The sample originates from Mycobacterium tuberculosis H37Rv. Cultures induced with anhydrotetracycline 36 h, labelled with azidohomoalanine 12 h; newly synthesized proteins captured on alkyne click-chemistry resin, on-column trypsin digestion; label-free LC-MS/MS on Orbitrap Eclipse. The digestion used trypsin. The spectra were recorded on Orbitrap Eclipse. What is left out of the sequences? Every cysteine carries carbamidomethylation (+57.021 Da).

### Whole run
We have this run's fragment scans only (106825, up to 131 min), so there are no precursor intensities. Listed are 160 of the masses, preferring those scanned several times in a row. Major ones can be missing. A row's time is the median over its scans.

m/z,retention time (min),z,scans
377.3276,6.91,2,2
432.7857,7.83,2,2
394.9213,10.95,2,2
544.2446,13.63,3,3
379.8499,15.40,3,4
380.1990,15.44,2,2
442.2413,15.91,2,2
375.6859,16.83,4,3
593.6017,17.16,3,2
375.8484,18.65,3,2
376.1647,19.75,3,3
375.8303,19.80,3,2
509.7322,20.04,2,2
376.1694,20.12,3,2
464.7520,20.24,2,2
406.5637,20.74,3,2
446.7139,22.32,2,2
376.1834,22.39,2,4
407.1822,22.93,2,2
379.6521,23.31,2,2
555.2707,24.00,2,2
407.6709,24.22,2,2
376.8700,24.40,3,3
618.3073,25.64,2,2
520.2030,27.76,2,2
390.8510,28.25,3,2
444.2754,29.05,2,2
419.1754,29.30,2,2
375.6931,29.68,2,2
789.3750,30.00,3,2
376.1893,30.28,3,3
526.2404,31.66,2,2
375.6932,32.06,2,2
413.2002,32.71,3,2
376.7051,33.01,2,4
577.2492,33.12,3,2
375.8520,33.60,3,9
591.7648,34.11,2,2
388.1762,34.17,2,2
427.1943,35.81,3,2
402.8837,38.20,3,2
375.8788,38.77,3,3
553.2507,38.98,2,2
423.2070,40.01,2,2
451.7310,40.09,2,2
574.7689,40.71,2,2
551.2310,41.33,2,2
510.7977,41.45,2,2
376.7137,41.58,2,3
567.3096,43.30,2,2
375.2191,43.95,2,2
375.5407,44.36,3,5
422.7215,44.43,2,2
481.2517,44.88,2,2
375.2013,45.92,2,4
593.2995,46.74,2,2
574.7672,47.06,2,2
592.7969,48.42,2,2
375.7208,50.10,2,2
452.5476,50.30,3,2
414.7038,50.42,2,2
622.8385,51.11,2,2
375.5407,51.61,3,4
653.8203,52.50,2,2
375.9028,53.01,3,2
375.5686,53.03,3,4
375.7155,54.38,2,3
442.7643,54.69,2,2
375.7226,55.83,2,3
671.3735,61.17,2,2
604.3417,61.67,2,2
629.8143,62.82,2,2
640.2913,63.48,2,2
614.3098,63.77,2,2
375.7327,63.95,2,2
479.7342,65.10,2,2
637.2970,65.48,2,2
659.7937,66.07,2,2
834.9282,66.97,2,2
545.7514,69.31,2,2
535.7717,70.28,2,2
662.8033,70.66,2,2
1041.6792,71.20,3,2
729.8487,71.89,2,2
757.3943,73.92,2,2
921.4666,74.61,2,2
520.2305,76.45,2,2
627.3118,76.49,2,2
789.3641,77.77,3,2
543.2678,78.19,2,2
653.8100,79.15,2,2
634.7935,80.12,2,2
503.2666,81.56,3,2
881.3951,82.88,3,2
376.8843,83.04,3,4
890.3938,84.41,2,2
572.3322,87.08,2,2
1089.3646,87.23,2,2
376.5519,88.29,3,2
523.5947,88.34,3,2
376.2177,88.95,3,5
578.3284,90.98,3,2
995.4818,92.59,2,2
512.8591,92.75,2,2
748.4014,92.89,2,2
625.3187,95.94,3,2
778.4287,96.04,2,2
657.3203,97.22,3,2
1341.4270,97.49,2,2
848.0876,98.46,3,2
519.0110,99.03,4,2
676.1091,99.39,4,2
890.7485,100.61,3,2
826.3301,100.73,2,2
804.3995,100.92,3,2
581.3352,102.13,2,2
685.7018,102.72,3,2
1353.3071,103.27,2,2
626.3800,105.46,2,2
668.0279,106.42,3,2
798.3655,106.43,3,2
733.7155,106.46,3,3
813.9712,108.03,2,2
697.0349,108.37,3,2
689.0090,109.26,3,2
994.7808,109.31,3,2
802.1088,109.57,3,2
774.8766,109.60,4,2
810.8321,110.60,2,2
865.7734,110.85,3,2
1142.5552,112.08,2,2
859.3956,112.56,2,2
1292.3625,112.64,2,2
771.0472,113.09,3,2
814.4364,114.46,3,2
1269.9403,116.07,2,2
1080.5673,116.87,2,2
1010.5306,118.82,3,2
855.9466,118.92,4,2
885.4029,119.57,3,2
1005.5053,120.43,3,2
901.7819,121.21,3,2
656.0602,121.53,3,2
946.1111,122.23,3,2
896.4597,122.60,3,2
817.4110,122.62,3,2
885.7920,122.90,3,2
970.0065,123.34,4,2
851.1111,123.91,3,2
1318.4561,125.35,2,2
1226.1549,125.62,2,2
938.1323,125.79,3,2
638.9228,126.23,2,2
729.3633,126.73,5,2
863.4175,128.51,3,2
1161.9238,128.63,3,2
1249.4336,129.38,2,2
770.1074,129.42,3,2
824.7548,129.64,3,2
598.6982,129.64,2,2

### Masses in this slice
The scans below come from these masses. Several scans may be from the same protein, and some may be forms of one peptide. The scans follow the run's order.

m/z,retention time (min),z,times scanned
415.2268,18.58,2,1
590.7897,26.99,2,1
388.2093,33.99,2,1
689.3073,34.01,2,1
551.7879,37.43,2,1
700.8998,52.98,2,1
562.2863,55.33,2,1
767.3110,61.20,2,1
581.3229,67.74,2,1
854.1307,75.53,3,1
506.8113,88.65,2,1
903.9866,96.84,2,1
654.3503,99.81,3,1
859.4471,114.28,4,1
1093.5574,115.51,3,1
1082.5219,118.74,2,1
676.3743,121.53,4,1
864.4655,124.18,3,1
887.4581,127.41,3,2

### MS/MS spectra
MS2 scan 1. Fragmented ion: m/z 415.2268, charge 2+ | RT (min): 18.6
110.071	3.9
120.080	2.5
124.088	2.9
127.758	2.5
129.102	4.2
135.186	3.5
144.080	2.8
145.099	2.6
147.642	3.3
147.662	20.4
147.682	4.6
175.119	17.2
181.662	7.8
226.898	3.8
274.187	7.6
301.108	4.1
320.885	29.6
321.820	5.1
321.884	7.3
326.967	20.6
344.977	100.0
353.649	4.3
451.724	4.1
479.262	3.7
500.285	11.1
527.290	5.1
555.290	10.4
Marked peaks: no ion series assigned
Peptide matches: unknown

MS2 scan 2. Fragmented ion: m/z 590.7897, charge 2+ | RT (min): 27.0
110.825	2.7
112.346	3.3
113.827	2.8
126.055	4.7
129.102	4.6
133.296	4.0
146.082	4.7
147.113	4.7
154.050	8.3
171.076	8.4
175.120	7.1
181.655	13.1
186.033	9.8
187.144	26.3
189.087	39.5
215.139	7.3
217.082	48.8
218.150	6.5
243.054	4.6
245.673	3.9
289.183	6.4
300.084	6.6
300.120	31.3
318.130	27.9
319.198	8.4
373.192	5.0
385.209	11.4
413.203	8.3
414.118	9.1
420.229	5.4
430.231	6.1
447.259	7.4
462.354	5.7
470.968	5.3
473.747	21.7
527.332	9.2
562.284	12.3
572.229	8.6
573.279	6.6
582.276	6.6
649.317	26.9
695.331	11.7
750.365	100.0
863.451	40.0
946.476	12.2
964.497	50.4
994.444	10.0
Marked peaks: y1-18 (129.102), y1 (147.113), int. TL-28 (187.144), a2 (189.087), int. TL (215.139), b2 (217.082), y2 (218.150), b3-18 (300.120), b3 (318.130), y3 (319.198), b4-18 (413.203), y4-17 (430.231), y4 (447.259), y9-18^2 (473.747), y5 (562.284), parent-17^2 (582.276), y6 (649.317), y7 (750.365), y8 (863.451), y9 (964.497)
Peptide matches:
1. SETLTSDQTAK 99%
Source protein: Protein translocase subunit SecF (secF, P9WGN9)

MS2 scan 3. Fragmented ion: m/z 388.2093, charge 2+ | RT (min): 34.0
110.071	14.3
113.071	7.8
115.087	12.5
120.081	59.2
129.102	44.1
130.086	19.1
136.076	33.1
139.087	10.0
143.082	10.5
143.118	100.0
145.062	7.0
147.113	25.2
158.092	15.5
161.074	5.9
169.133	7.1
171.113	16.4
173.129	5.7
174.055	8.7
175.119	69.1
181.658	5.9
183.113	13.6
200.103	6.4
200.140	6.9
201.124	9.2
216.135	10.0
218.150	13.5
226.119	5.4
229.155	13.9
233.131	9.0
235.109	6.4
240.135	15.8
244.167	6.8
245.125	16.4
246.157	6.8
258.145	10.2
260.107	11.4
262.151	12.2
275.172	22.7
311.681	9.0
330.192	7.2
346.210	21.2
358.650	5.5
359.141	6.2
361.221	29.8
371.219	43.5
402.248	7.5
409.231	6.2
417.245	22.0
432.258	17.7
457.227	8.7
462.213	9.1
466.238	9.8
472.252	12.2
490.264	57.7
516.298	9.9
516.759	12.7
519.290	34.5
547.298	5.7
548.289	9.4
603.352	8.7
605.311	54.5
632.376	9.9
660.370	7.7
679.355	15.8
Marked peaks: y1-18 (129.102), y1-17 (130.086), a2 (143.118), y1 (147.113), b2 (171.113), int. AAG (200.103), a3 (200.140), y2-17 (201.124), y2 (218.150), y3-17 (258.145), int. GMA (260.107), y3 (275.172), y4 (346.210), y5 (417.245), y6 (548.289), y7 (605.311)
Peptide matches:
1. GLGMAAGAK 99%
Source protein: Probable iron-sulfur-binding reductase (Rv0338c, O33268)

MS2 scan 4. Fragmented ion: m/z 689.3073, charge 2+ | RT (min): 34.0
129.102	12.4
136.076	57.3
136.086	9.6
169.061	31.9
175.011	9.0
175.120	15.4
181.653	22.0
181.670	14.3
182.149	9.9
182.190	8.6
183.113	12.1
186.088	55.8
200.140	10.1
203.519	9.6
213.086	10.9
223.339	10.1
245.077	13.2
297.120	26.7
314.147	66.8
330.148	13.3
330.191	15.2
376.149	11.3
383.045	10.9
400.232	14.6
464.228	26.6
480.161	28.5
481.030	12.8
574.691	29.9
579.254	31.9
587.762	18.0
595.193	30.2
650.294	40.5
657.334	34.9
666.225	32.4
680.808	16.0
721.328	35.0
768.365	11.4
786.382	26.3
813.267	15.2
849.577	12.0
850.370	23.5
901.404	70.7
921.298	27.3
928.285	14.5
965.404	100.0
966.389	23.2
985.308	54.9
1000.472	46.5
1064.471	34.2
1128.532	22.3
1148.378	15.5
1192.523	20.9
Marked peaks: b2-17 (169.061), y1 (175.120), b2 (186.088), b3-17 (297.120), b3 (314.147), y4-64 (400.232), y4 (464.228), y5 (579.254), y11-18^2 (587.762), y6 (650.294), y7-64 (657.334), y7 (721.328), y8 (850.370), y9-64 (901.404), y9 (965.404), y10-64 (1000.472), y10 (1064.471), y11-64 (1128.532), y11 (1192.523)
Peptide matches:
1. GQQVDEAADAAM[Oxidation]R 99%
Source protein: Probable biotin-dependent acyl-coenzyme A carboxylase beta2 subunit (accD2, O86318)

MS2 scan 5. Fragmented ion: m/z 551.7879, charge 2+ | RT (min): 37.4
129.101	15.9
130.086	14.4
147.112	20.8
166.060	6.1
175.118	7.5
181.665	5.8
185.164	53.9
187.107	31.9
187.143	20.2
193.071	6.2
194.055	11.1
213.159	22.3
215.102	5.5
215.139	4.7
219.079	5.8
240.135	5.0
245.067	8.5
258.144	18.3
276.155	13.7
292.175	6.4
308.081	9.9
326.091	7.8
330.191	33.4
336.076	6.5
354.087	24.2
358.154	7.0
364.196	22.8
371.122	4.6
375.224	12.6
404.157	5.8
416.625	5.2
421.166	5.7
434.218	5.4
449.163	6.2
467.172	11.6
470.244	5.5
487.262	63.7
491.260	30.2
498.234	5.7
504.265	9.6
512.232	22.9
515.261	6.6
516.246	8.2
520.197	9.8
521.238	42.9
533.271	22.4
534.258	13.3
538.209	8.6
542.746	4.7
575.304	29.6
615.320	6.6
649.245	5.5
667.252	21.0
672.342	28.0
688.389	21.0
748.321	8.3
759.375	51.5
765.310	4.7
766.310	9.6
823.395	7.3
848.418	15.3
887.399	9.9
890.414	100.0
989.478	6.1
Marked peaks: y1 (175.118), a2 (185.164), b2 (213.159), int. MSGQ (404.157), b5-18 (470.244), y5 (487.262), y6 (615.320), y7 (672.342), y8 (759.375), y9 (890.414), y10 (989.478)
Peptide matches:
1. LVMSGQPASGR 99%
Source protein: Probable iron-sulfur-binding reductase (Rv0338c, O33268)

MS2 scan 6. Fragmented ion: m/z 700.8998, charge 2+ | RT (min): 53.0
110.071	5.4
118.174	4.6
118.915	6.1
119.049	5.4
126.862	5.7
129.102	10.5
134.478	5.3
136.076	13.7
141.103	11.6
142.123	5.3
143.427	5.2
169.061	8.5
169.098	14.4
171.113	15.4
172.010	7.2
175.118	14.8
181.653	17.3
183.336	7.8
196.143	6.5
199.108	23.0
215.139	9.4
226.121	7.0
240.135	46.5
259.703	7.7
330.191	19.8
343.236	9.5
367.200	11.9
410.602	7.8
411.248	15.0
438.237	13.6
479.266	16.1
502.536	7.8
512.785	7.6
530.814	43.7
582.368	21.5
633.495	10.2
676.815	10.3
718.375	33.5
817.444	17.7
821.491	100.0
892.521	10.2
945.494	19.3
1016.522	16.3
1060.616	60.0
Marked peaks: y1-18 (129.102), int. AP-28 (141.103), int. AP (169.098), int. PT-28 (171.113), int. PT (199.108), b3 (240.135), y3 (343.236), int. APTP (367.200), y9^2 (411.248), b5 (438.237), int. PAAPAA (479.266), y12^2 (530.814), y6 (582.368), y9 (821.491), y10 (892.521), y12 (1060.616)
Peptide matches:
1. AAPTPAAPAAPAAPVK 90%
Source protein: Probable iron-sulfur-binding reductase (Rv0338c, O33268)

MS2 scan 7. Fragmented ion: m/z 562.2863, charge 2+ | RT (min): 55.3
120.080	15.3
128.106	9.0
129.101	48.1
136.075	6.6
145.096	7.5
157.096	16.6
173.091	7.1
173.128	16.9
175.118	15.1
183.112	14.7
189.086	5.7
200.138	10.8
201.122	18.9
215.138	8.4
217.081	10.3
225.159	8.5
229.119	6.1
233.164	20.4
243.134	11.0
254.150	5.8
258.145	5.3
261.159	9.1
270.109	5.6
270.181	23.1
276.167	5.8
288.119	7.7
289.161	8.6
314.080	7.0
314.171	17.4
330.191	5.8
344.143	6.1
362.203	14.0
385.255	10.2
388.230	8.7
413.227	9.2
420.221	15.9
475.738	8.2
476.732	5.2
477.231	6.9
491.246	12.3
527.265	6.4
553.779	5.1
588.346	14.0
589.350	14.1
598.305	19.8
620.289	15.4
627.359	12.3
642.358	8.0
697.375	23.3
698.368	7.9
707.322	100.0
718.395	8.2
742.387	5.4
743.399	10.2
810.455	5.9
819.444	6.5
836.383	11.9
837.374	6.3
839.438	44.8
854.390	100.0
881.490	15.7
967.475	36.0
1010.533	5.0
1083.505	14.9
Marked peaks: F immonium (120.080), a2 (129.101), b2 (157.096), int. SE-28 (189.086), int. SE (217.081), int. LF-28 (233.164), y2-17 (258.145), int. LF (261.159), b3 (270.181), y3 (362.203), int. LFSE (477.231), y4 (491.246), y5 (620.289), y6 (707.322), y7-18 (836.383), y7 (854.390), y8 (967.475)
Peptide matches:
1. GVLFSEESQK 99%
Source protein: Probable biotin-dependent acyl-coenzyme A carboxylase beta2 subunit (accD2, O86318)
Likely also present: IEAIVASGAHR (2+), giving y1 (175.118), b2 (243.134), b3 (314.171), y5 (527.265), y6 (598.305), y7 (697.375), y8 (810.455), y9 (881.490), y10 (1010.533)

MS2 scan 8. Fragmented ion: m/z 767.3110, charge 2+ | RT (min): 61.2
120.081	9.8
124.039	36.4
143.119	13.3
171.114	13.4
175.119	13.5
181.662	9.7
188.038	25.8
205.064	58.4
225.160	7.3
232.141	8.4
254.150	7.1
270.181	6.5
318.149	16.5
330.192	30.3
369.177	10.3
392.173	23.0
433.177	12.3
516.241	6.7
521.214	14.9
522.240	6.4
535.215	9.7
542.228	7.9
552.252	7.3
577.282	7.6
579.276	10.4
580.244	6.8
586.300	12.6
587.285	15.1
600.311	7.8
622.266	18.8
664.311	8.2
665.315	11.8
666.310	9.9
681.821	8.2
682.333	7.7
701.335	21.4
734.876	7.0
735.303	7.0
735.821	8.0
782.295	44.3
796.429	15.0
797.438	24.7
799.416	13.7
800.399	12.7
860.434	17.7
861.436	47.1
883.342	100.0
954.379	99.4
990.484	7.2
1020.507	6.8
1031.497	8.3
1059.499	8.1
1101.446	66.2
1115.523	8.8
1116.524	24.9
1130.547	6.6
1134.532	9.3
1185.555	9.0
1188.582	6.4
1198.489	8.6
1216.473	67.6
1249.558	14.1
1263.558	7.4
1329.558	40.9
Marked peaks: F immonium (120.081), y1 (175.119), b2 (205.064), y2 (232.141), b3-64 (254.150), b3 (318.149), b4-64 (369.177), y3 (392.173), b4 (433.177), y4 (521.214), y9-18^2 (542.228), a5 (552.252), b5 (580.244), b6-64 (587.285), y5 (622.266), y6 (782.295), y7 (883.342), y8 (954.379), y9 (1101.446), y10 (1216.473), y11 (1329.558)
Peptide matches:
1. GM[Oxidation]LDFATCTECGR 99%
Source protein: Probable iron-sulfur-binding reductase (Rv0338c, O33268)

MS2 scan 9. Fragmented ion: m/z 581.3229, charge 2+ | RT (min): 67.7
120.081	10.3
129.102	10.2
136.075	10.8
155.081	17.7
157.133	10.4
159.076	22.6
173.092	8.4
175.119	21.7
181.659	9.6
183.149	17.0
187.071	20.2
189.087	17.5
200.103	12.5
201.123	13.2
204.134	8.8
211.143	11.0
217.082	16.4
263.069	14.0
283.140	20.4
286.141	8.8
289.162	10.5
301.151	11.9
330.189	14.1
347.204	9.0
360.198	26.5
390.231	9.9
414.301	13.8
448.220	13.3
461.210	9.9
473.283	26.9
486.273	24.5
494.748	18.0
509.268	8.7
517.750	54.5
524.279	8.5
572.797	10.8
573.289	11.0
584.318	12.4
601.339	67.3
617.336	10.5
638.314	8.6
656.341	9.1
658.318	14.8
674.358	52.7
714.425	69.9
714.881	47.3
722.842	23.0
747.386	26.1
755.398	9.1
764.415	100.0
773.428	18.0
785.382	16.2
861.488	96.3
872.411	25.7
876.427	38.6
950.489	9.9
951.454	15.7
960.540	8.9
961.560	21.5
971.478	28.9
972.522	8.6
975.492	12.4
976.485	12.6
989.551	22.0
Marked peaks: F immonium (120.081), b2-18 (155.081), b2 (173.092), y1 (175.119), b3-18 (283.140), y2 (289.162), b3 (301.151), y3 (360.198), b4 (448.220), y4 (473.283), y5-17 (584.318), y5 (601.339), y6 (714.425), y7 (861.488), y8-17 (972.522), y8 (989.551)
Peptide matches:
1. ATQFIQLANR 99%
Source protein: Probable biotin-dependent acyl-coenzyme A carboxylase beta2 subunit (accD2, O86318)
Likely also present: SEVGDRVEVVGGNVATR (3+), giving b2 (217.082), y3 (347.204), y6 (617.336), y7 (674.358), y8 (773.428), b8 (872.411), b9 (971.478)

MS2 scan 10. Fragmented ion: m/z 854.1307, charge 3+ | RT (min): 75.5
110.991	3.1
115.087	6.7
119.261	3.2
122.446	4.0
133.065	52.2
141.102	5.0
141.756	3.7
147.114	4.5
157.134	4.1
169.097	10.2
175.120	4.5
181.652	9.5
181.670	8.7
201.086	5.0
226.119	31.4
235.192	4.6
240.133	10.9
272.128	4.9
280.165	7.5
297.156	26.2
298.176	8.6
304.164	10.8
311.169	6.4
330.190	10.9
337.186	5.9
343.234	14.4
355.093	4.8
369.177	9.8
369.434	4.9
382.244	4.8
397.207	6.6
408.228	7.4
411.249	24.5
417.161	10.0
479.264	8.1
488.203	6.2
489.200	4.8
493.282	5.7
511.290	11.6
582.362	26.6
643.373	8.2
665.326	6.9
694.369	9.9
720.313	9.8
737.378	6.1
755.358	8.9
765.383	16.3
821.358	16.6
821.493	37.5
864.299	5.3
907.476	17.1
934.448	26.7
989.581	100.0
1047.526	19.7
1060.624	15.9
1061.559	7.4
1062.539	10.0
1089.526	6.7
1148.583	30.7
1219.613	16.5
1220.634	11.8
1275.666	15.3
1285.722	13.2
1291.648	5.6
Marked peaks: a2 (115.087), y1 (147.114), int. AAP (240.133), int. AEA (272.128), int. PVT-18 (280.165), int. APQ (297.156), int. PVT (298.176), b4 (311.169), int. APAP (337.186), y3 (343.234), int. EAPA (369.177), int. PVEA (397.207), int. PAPAA (408.228), y9^2 (411.249), int. PAAPAA (479.264), b6-18 (493.282), b6 (511.290), y6 (582.362), y14^2 (643.373), y9 (821.493), b10 (907.476), y11 (989.581), y12 (1060.624), b14 (1275.666), y14 (1285.722)
Peptide matches:
1. AAAPVTPVEAPAEAPQAPAPAAPAAPVK 90%
Source protein: Probable iron-sulfur-binding reductase (Rv0338c, O33268)

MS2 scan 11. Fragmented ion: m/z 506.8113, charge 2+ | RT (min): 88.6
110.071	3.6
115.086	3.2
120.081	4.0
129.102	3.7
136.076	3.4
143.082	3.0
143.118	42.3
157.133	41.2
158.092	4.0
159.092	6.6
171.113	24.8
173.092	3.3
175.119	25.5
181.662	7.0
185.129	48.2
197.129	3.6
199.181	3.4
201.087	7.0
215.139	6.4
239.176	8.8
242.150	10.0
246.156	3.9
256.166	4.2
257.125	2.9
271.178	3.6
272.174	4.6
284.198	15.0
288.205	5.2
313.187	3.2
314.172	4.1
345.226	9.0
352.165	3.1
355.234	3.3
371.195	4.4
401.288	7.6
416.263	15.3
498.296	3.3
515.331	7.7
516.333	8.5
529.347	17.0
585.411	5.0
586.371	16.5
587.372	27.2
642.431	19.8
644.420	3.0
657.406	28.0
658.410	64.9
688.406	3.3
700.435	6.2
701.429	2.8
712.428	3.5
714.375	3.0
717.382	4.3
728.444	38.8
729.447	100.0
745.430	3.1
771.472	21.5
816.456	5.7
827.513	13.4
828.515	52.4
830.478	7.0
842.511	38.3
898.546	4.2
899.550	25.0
Marked peaks: a2 (143.118), y1-17 (158.092), b2 (171.113), y1 (175.119), b3 (242.150), y2 (246.156), int. LAV (284.198), y3 (345.226), int. LAVA (355.234), b4 (371.195), y4 (416.263), parent-17^2 (498.296), y5 (529.347), y6 (642.431), y7 (771.472), y8 (842.511)
Peptide matches:
1. AVAELLAVAR 99%
Source protein: Probable iron-sulfur-binding reductase (Rv0338c, O33268)
Likely also present: ELADAILIR (2+), giving y2 (288.205), b3 (314.172), y3 (401.288), y5 (585.411), y6 (700.435)

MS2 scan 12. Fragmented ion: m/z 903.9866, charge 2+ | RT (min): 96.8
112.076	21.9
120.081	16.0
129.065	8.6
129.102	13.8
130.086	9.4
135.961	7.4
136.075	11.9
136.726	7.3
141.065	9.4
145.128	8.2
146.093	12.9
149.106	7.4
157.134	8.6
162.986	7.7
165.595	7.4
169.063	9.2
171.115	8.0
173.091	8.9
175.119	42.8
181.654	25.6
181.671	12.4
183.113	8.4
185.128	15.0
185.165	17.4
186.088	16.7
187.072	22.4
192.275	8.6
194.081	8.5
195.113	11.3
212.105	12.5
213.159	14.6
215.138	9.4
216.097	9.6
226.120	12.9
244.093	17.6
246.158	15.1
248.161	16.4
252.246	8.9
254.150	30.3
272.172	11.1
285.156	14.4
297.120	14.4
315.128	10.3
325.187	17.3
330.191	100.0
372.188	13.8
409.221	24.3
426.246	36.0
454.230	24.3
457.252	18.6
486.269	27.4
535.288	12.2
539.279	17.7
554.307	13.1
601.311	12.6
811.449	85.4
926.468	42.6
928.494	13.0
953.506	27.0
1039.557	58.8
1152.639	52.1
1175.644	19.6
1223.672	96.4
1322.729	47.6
Marked peaks: int. AI-28 (157.134), b2-18 (169.063), int. VA (171.115), y1 (175.119), int. AI (185.128), int. LV-28 (185.165), int. GQ (186.088), b2 (187.072), int. LV (213.159), a3 (216.097), int. QP (226.120), b3 (244.093), y2 (272.172), int. GVQ (285.156), int. EGQ-18 (297.120), int. EGQ (315.128), int. VQP (325.187), y4-17 (409.221), y4 (426.246), y5 (554.307), y8 (811.449), y9 (926.468), y10 (1039.557), y11 (1152.639), y12 (1223.672), y13 (1322.729)
Peptide matches:
1. GEGQLVAIIDTGVQPGPR 99%
Source protein: Mycosin-3 (mycP3, O53695)

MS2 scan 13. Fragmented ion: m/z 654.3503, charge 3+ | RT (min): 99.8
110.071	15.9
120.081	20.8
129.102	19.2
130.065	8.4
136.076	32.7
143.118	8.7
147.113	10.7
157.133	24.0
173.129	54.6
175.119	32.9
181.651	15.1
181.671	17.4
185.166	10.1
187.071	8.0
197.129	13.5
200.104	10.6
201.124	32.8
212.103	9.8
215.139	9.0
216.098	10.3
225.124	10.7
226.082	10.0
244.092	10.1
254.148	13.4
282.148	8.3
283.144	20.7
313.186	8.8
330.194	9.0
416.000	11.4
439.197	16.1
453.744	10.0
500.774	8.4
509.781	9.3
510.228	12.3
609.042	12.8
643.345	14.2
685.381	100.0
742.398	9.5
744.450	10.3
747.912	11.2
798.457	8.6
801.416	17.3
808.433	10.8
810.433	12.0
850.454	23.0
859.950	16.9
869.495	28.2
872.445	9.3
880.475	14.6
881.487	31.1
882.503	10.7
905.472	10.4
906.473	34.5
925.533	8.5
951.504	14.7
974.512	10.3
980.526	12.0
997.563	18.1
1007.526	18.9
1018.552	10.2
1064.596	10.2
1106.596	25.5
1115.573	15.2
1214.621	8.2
Marked peaks: H immonium (110.071), Y immonium (136.076), y1 (175.119), a2 (197.129), b2 (225.124), a3 (254.148), b3 (282.148), y8-18^2 (500.774), y8^2 (509.781), y6 (744.450), y12^2 (747.912), y15-18^2 (859.950), y7 (881.487), y8 (1018.552)
Peptide matches:
1. [Gln->pyro-Glu]-QLGANYTVLHHTQLLNR 90%
Source protein: Probable iron-sulfur-binding reductase (Rv0338c, O33268)

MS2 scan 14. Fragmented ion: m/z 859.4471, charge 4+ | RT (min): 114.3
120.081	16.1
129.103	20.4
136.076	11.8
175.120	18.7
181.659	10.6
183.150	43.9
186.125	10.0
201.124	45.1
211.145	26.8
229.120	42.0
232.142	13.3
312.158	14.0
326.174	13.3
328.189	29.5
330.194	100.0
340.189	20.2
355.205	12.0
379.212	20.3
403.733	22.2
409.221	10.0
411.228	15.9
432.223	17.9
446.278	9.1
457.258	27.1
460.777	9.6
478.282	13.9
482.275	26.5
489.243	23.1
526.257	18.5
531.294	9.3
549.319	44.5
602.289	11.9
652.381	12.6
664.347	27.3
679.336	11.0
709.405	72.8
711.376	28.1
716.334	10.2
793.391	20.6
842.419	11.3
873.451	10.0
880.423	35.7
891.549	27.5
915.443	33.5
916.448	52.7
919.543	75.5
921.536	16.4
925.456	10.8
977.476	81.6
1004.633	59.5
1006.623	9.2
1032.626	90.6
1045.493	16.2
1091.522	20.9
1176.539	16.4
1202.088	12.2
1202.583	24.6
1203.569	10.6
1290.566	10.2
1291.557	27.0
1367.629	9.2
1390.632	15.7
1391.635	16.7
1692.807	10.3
Marked peaks: F immonium (120.081), y1 (175.120), int. LP-28 (183.150), int. GK (186.125), int. ID-28 (201.124), int. LP (211.145), int. ID (229.120), y2 (232.142), int. LPD (326.174), int. PLE (340.189), b7^2 (355.205), y3 (379.212), b8^2 (403.733), int. PLEA (411.228), y4 (478.282), b4 (482.275), y9^2 (489.243), int. PLEAD (526.257), y5 (549.319), int. PIDFE (602.289), b6 (652.381), y6 (664.347), b7 (709.405), int. PIDFEN (716.334), y7 (793.391), y8 (880.423), a9 (891.549), b9 (919.543), y9 (977.476), a10 (1004.633), b10 (1032.626), y10 (1091.522), y22^2 (1202.088), y22^2 M+1 (1202.583), y12 (1367.629), y15 (1692.807)
Peptide matches:
1. RLPDGLGPLLPLEADGKPIDFENPSEDAVFGR 99%
Source protein: Probable iron-sulfur-binding reductase (Rv0338c, O33268)

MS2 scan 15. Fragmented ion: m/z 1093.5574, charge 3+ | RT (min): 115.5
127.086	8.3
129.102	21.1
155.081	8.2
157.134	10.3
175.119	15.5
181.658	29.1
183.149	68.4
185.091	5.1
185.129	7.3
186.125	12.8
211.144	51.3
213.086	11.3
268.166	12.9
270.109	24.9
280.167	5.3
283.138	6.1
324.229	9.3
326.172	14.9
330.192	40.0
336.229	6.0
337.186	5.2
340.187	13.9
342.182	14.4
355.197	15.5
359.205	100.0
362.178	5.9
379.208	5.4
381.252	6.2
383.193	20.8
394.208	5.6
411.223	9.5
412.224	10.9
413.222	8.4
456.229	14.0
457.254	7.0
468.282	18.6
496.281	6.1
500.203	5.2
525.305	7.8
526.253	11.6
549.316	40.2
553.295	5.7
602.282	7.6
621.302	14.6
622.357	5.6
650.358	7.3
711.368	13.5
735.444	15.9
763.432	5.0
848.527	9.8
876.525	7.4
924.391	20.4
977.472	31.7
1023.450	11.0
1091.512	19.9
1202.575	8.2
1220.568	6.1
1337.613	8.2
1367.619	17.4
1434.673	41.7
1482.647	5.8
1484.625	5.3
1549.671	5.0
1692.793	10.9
Compared with scan 14, this peptide measures about 156.11 Da lighter. The peaks in common include scan 14's y1, y3, y5, y9, y10, y12 and y15. Moved by the same mass: that scan's b4 to 326.172 (b3 here), b6 to 496.281 (b5 here), b7 to 553.295 (b6 here), b9 to 763.432 (b8 here), b10 to 876.525 (b9 here).
Marked peaks: y1 (175.119), a2 (183.149), b2 (211.144), int. LGP (268.166), int. PDG (270.109), int. PLL (324.229), b3 (326.172), int. PLE (340.187), a4 (355.197), y3-17 (362.178), y3 (379.208), int. LGPL (381.252), b4 (383.193), int. PLEA (411.223), a5 (468.282), b5 (496.281), int. PSEDA (500.203), a6 (525.305), int. PLEAD (526.253), y5 (549.316), b6 (553.295), int. PIDFE (602.282), a7 (622.357), b7 (650.358), a8 (735.444), b8 (763.432), a9 (848.527), b9 (876.525), y9 (977.472), y10 (1091.512), y11 (1220.568), y12 (1367.619), y13 (1482.647), y15 (1692.793)
Peptide matches:
1. LPDGLGPLLPLEADGKPIDFENPSEDAVFGR 99%
Source protein: Probable iron-sulfur-binding reductase (Rv0338c, O33268)

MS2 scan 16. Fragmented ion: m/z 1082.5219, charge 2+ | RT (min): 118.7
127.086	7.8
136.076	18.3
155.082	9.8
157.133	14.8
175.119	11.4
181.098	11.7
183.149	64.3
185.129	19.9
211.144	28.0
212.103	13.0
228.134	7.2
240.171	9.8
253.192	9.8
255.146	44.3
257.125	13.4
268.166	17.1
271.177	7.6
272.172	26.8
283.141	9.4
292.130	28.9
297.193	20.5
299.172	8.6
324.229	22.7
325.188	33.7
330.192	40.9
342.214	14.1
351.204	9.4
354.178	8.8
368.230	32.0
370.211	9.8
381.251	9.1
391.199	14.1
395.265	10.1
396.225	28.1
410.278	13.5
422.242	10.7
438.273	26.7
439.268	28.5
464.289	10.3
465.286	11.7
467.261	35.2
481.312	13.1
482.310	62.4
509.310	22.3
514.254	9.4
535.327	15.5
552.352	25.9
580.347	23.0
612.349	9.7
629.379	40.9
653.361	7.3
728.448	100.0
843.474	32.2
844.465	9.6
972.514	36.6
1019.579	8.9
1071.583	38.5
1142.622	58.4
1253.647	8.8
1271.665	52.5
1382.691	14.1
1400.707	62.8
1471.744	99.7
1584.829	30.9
Marked peaks: Y immonium (136.076), b2 (292.130), b3 (391.199), y9 (1019.579)
Peptide matches:
1. YQVMMESEFPSELSVLFK 60%
Source protein: Probable iron-sulfur-binding reductase (Rv0338c, O33268), if the peptide is right
Likely also present: IAAGGPILAEEAVEDVFPLPR (2+), giving y1 (175.119), b2 (185.129), y2 (272.172), b5 (370.211), b6 (467.261), y4 (482.310), b7 (580.347), y5 (629.379), y6 (728.448), y7 (843.474), y8 (972.514), y9 (1071.583), y10 (1142.622), y11 (1271.665), y12 (1400.707), y13 (1471.744), y14 (1584.829)

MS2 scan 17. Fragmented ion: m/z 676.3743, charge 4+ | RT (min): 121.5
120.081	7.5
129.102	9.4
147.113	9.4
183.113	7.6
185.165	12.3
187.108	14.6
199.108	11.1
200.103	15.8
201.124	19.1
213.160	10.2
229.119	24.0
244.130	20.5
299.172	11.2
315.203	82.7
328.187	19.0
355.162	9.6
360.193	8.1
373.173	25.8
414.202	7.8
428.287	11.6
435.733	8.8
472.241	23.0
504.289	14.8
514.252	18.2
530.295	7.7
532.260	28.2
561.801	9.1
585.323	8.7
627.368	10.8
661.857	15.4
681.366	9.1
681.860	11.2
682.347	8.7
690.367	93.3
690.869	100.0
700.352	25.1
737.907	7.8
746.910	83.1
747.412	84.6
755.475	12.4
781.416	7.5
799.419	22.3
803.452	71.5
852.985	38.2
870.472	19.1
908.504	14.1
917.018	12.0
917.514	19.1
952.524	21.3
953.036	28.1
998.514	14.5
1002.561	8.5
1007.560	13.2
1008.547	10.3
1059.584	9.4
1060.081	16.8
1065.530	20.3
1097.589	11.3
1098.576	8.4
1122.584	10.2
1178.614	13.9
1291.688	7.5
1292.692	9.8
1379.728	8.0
Marked peaks: y1-18 (129.102), y1 (147.113), int. VL-28 (185.165), int. AQ (200.103), y2-17 (201.124), int. VL (213.160), int. VE (229.119), b3 (244.130), int. VAQ (299.172), y3 (315.203), int. VEV (328.187), b4-18 (355.162), b4 (373.173), int. DVAQ (414.202), y4 (428.287), b5 (472.241), y9^2 (504.289), y10^2 (561.801), b6 (585.323), y12^2 (661.857), y13-18^2 (681.366), y13-17^2 (681.860), b7-18 (682.347), y13^2 (690.367), y13^2 M+1 (690.869), b7 (700.352), y14-18^2 (737.907), y14^2 (746.910), y14^2 M+1 (747.412), y7 (755.475), b8-18 (781.416), b8 (799.419), y15^2 (803.452), y16^2 (852.985), y17-17^2 (908.504), y17^2 (917.018), y17^2 M+1 (917.514), y18^2 (952.524), b10 (998.514), y9 (1007.560), y20^2 (1059.584), y20^2 M+1 (1060.081), b11 (1097.589), y10 (1122.584), y13 (1379.728)
Peptide matches:
1. SGVEVLDVAQVLLGSLDHDKAQLPAK 99%
Source protein: Probable iron-sulfur-binding reductase (Rv0338c, O33268)

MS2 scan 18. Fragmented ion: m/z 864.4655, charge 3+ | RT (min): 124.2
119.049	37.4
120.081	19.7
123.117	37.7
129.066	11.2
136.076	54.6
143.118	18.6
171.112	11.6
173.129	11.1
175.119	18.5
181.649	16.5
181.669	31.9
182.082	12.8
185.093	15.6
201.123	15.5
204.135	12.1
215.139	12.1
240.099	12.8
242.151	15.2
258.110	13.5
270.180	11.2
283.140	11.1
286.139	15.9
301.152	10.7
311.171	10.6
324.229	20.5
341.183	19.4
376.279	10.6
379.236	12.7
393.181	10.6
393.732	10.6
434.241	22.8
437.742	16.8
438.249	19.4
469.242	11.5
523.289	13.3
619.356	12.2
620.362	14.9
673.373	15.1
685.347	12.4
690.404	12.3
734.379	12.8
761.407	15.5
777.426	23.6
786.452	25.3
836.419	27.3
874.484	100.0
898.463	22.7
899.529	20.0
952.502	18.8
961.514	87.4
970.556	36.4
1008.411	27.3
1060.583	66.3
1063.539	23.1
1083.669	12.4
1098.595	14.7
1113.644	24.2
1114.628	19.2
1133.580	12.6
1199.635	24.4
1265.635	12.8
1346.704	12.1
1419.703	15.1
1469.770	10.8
Marked peaks: Y immonium (136.076), a2 (143.118), b2 (171.112), y1 (175.119), b3 (270.180), int. TAQ-18 (283.140), int. LDG (286.139), int. TAQ (301.152), y8^2 (437.742), y5 (619.356), y13^2 (673.373), b7 (685.347), y6 (690.404), y7 (777.426), y8 (874.484), b10-18 (952.502), y9 (961.514), y10 (1060.583), b11 (1133.580)
Peptide matches:
1. IGVTAQDLTAYLDGIVSPSASLMIR 99%
Source protein: Zinc metalloprotease (pepO_2, A0A655AJF8)

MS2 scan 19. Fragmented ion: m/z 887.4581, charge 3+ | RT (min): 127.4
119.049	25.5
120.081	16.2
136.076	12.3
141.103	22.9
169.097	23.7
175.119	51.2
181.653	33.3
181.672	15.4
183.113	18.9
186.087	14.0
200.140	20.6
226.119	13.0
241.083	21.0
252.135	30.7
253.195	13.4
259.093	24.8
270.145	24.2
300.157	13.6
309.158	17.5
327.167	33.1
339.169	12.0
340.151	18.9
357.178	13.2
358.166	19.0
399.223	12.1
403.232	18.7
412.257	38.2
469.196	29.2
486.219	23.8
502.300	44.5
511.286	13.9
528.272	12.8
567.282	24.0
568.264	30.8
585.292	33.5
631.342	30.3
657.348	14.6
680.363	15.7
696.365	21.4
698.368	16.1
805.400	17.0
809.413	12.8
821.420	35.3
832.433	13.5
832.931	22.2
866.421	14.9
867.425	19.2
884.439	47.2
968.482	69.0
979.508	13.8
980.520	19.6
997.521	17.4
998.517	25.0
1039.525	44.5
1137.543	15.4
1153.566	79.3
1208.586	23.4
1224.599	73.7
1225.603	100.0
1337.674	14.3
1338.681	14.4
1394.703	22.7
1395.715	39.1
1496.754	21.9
Marked peaks: F immonium (120.081), int. PA-28 (141.103), int. PA (169.097), y1 (175.119), int. AN (186.087), a2 (200.140), int. EE-18 (241.083), int. PAT-18 (252.135), int. EE (259.093), int. PAT (270.145), int. LEG (300.157), int. PATG (327.167), b3-18 (339.169), b3-17 (340.151), b3 (357.178), int. VLEG (399.223), y3 (403.232), b4-17 (469.196), b4 (486.219), y4 (502.300), int. PATGIA (511.286), b5-18 (567.282), b5-17 (568.264), b5 (585.292), y5 (631.342), b6-18 (680.363), b6 (698.368), b7-18 (809.413), y6 (821.420), y15^2 (832.433), y15^2 M+1 (832.931), b8-18 (866.421), b8-17 (867.425), b8 (884.439), y7 (968.482), b9-18 (979.508), b9 (997.521), y8 (1039.525), y9 (1153.566), y10 (1224.599), y10 M+1 (1225.603), y11 (1337.674), y11 M+1 (1338.681), y12 (1394.703)
Peptide matches:
1. QVEEVLEGIPATGIANAFW[Trp->Kynurenin]EVLDR 90%
Source protein: Zinc metalloprotease (pepO_2, A0A655AJF8)

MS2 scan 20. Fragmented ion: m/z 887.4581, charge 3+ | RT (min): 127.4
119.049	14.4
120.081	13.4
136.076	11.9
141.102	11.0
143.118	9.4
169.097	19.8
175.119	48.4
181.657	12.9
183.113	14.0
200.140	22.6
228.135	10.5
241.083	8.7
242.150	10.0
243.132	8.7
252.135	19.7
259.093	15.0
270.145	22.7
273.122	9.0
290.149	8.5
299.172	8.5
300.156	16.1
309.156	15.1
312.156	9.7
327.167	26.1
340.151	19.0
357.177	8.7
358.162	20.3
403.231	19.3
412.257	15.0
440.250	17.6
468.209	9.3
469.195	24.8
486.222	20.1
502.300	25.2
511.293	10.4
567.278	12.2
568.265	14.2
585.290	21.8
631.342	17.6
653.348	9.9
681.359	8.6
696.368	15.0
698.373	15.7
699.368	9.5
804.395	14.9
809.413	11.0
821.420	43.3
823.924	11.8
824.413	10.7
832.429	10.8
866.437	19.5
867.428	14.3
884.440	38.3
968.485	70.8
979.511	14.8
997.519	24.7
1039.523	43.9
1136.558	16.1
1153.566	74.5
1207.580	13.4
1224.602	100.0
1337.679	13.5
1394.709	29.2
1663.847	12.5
The same precursor as scan 19 and at about the same time. The peaks in common include scan 19's y6, y7, y8, y9, y10, y11, y12 and y15^2.
Marked peaks: F immonium (120.081), int. PA-28 (141.102), int. PA (169.097), y1 (175.119), a2 (200.140), b2 (228.135), int. EE-18 (241.083), int. GIA (242.150), int. PAT-18 (252.135), int. EE (259.093), int. PAT (270.145), y2-17 (273.122), y2 (290.149), int. IAN (299.172), int. LEG (300.156), int. PATG (327.167), b3-17 (340.151), b3 (357.177), int. VEE (358.162), y3 (403.231), int. PATGI (440.250), b4-18 (468.209), b4-17 (469.195), b4 (486.222), y4 (502.300), b5-18 (567.278), b5-17 (568.265), b5 (585.290), y5 (631.342), b6 (698.373), y6-17 (804.395), b7-18 (809.413), y6 (821.420), y15^2 (832.429), b8-18 (866.437), b8 (884.440), y7 (968.485), b9-18 (979.511), b9 (997.519), y8 (1039.523), y9 (1153.566), y10-17 (1207.580), y10 (1224.602), y11 (1337.679), y12 (1394.709), y15 (1663.847)
Peptide matches:
1. QVEEVLEGIPATGIANAFW[Trp->Kynurenin]EVLDR 90%
Source protein: Zinc metalloprotease (pepO_2, A0A655AJF8)

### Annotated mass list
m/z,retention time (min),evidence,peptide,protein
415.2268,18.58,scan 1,unknown,-
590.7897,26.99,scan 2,SETLTSDQTAK,secF
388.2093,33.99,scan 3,GLGMAAGAK,Probable iron-sulfur-binding reductase (O33268)
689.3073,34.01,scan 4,GQQVDEAADAAM[Oxidation]R,accD2
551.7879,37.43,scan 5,LVMSGQPASGR,Probable iron-sulfur-binding reductase (O33268)
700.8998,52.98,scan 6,AAPTPAAPAAPAAPVK,Probable iron-sulfur-binding reductase (O33268)
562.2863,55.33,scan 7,GVLFSEESQK,accD2
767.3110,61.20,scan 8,GM[Oxidation]LDFATCTECGR,Probable iron-sulfur-binding reductase (O33268)
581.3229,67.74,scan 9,ATQFIQLANR,accD2
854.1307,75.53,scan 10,AAAPVTPVEAPAEAPQAPAPAAPAAPVK,Probable iron-sulfur-binding reductase (O33268)
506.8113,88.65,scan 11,AVAELLAVAR,Probable iron-sulfur-binding reductase (O33268)
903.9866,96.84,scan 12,GEGQLVAIIDTGVQPGPR,mycP3
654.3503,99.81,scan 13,[Gln->pyro-Glu]-QLGANYTVLHHTQLLNR,Probable iron-sulfur-binding reductase (O33268)
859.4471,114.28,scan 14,RLPDGLGPLLPLEADGKPIDFENPSEDAVFGR,Probable iron-sulfur-binding reductase (O33268)
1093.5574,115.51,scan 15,LPDGLGPLLPLEADGKPIDFENPSEDAVFGR,Probable iron-sulfur-binding reductase (O33268)
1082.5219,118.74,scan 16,YQVMMESEFPSELSVLFK (uncertain),"Probable iron-sulfur-binding reductase (O33268), if the peptide is right"
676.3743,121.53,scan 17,SGVEVLDVAQVLLGSLDHDKAQLPAK,Probable iron-sulfur-binding reductase (O33268)
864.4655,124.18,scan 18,IGVTAQDLTAYLDGIVSPSASLMIR,Zinc metalloprotease (A0A655AJF8)
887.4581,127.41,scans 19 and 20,QVEEVLEGIPATGIANAFW[Trp->Kynurenin]EVLDR,Zinc metalloprotease (A0A655AJF8)

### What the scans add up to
- Scans 3, 5, 6, 8, 10, 11, 13, 14, 15 and 17: 10 peptides of Probable iron-sulfur-binding reductase (Rv0338c, O33268). These scans cover residues 33-43, 247-278, 288-300, 497-506, 574-590, 707-732, 750-786 and 793-808 of its 882 residues. Scan 16 may belong here too.
- Scans 4, 7 and 9: 3 peptides of Probable biotin-dependent acyl-coenzyme A carboxylase beta2 subunit (accD2, O86318). These scans cover residues 339-358 and 459-471 of its 529 residues.
- Scans 18, 19 and 20: 2 peptides of Zinc metalloprotease (pepO_2, A0A655AJF8). These scans cover residues 455-478 and 513-537 of its 556 residues.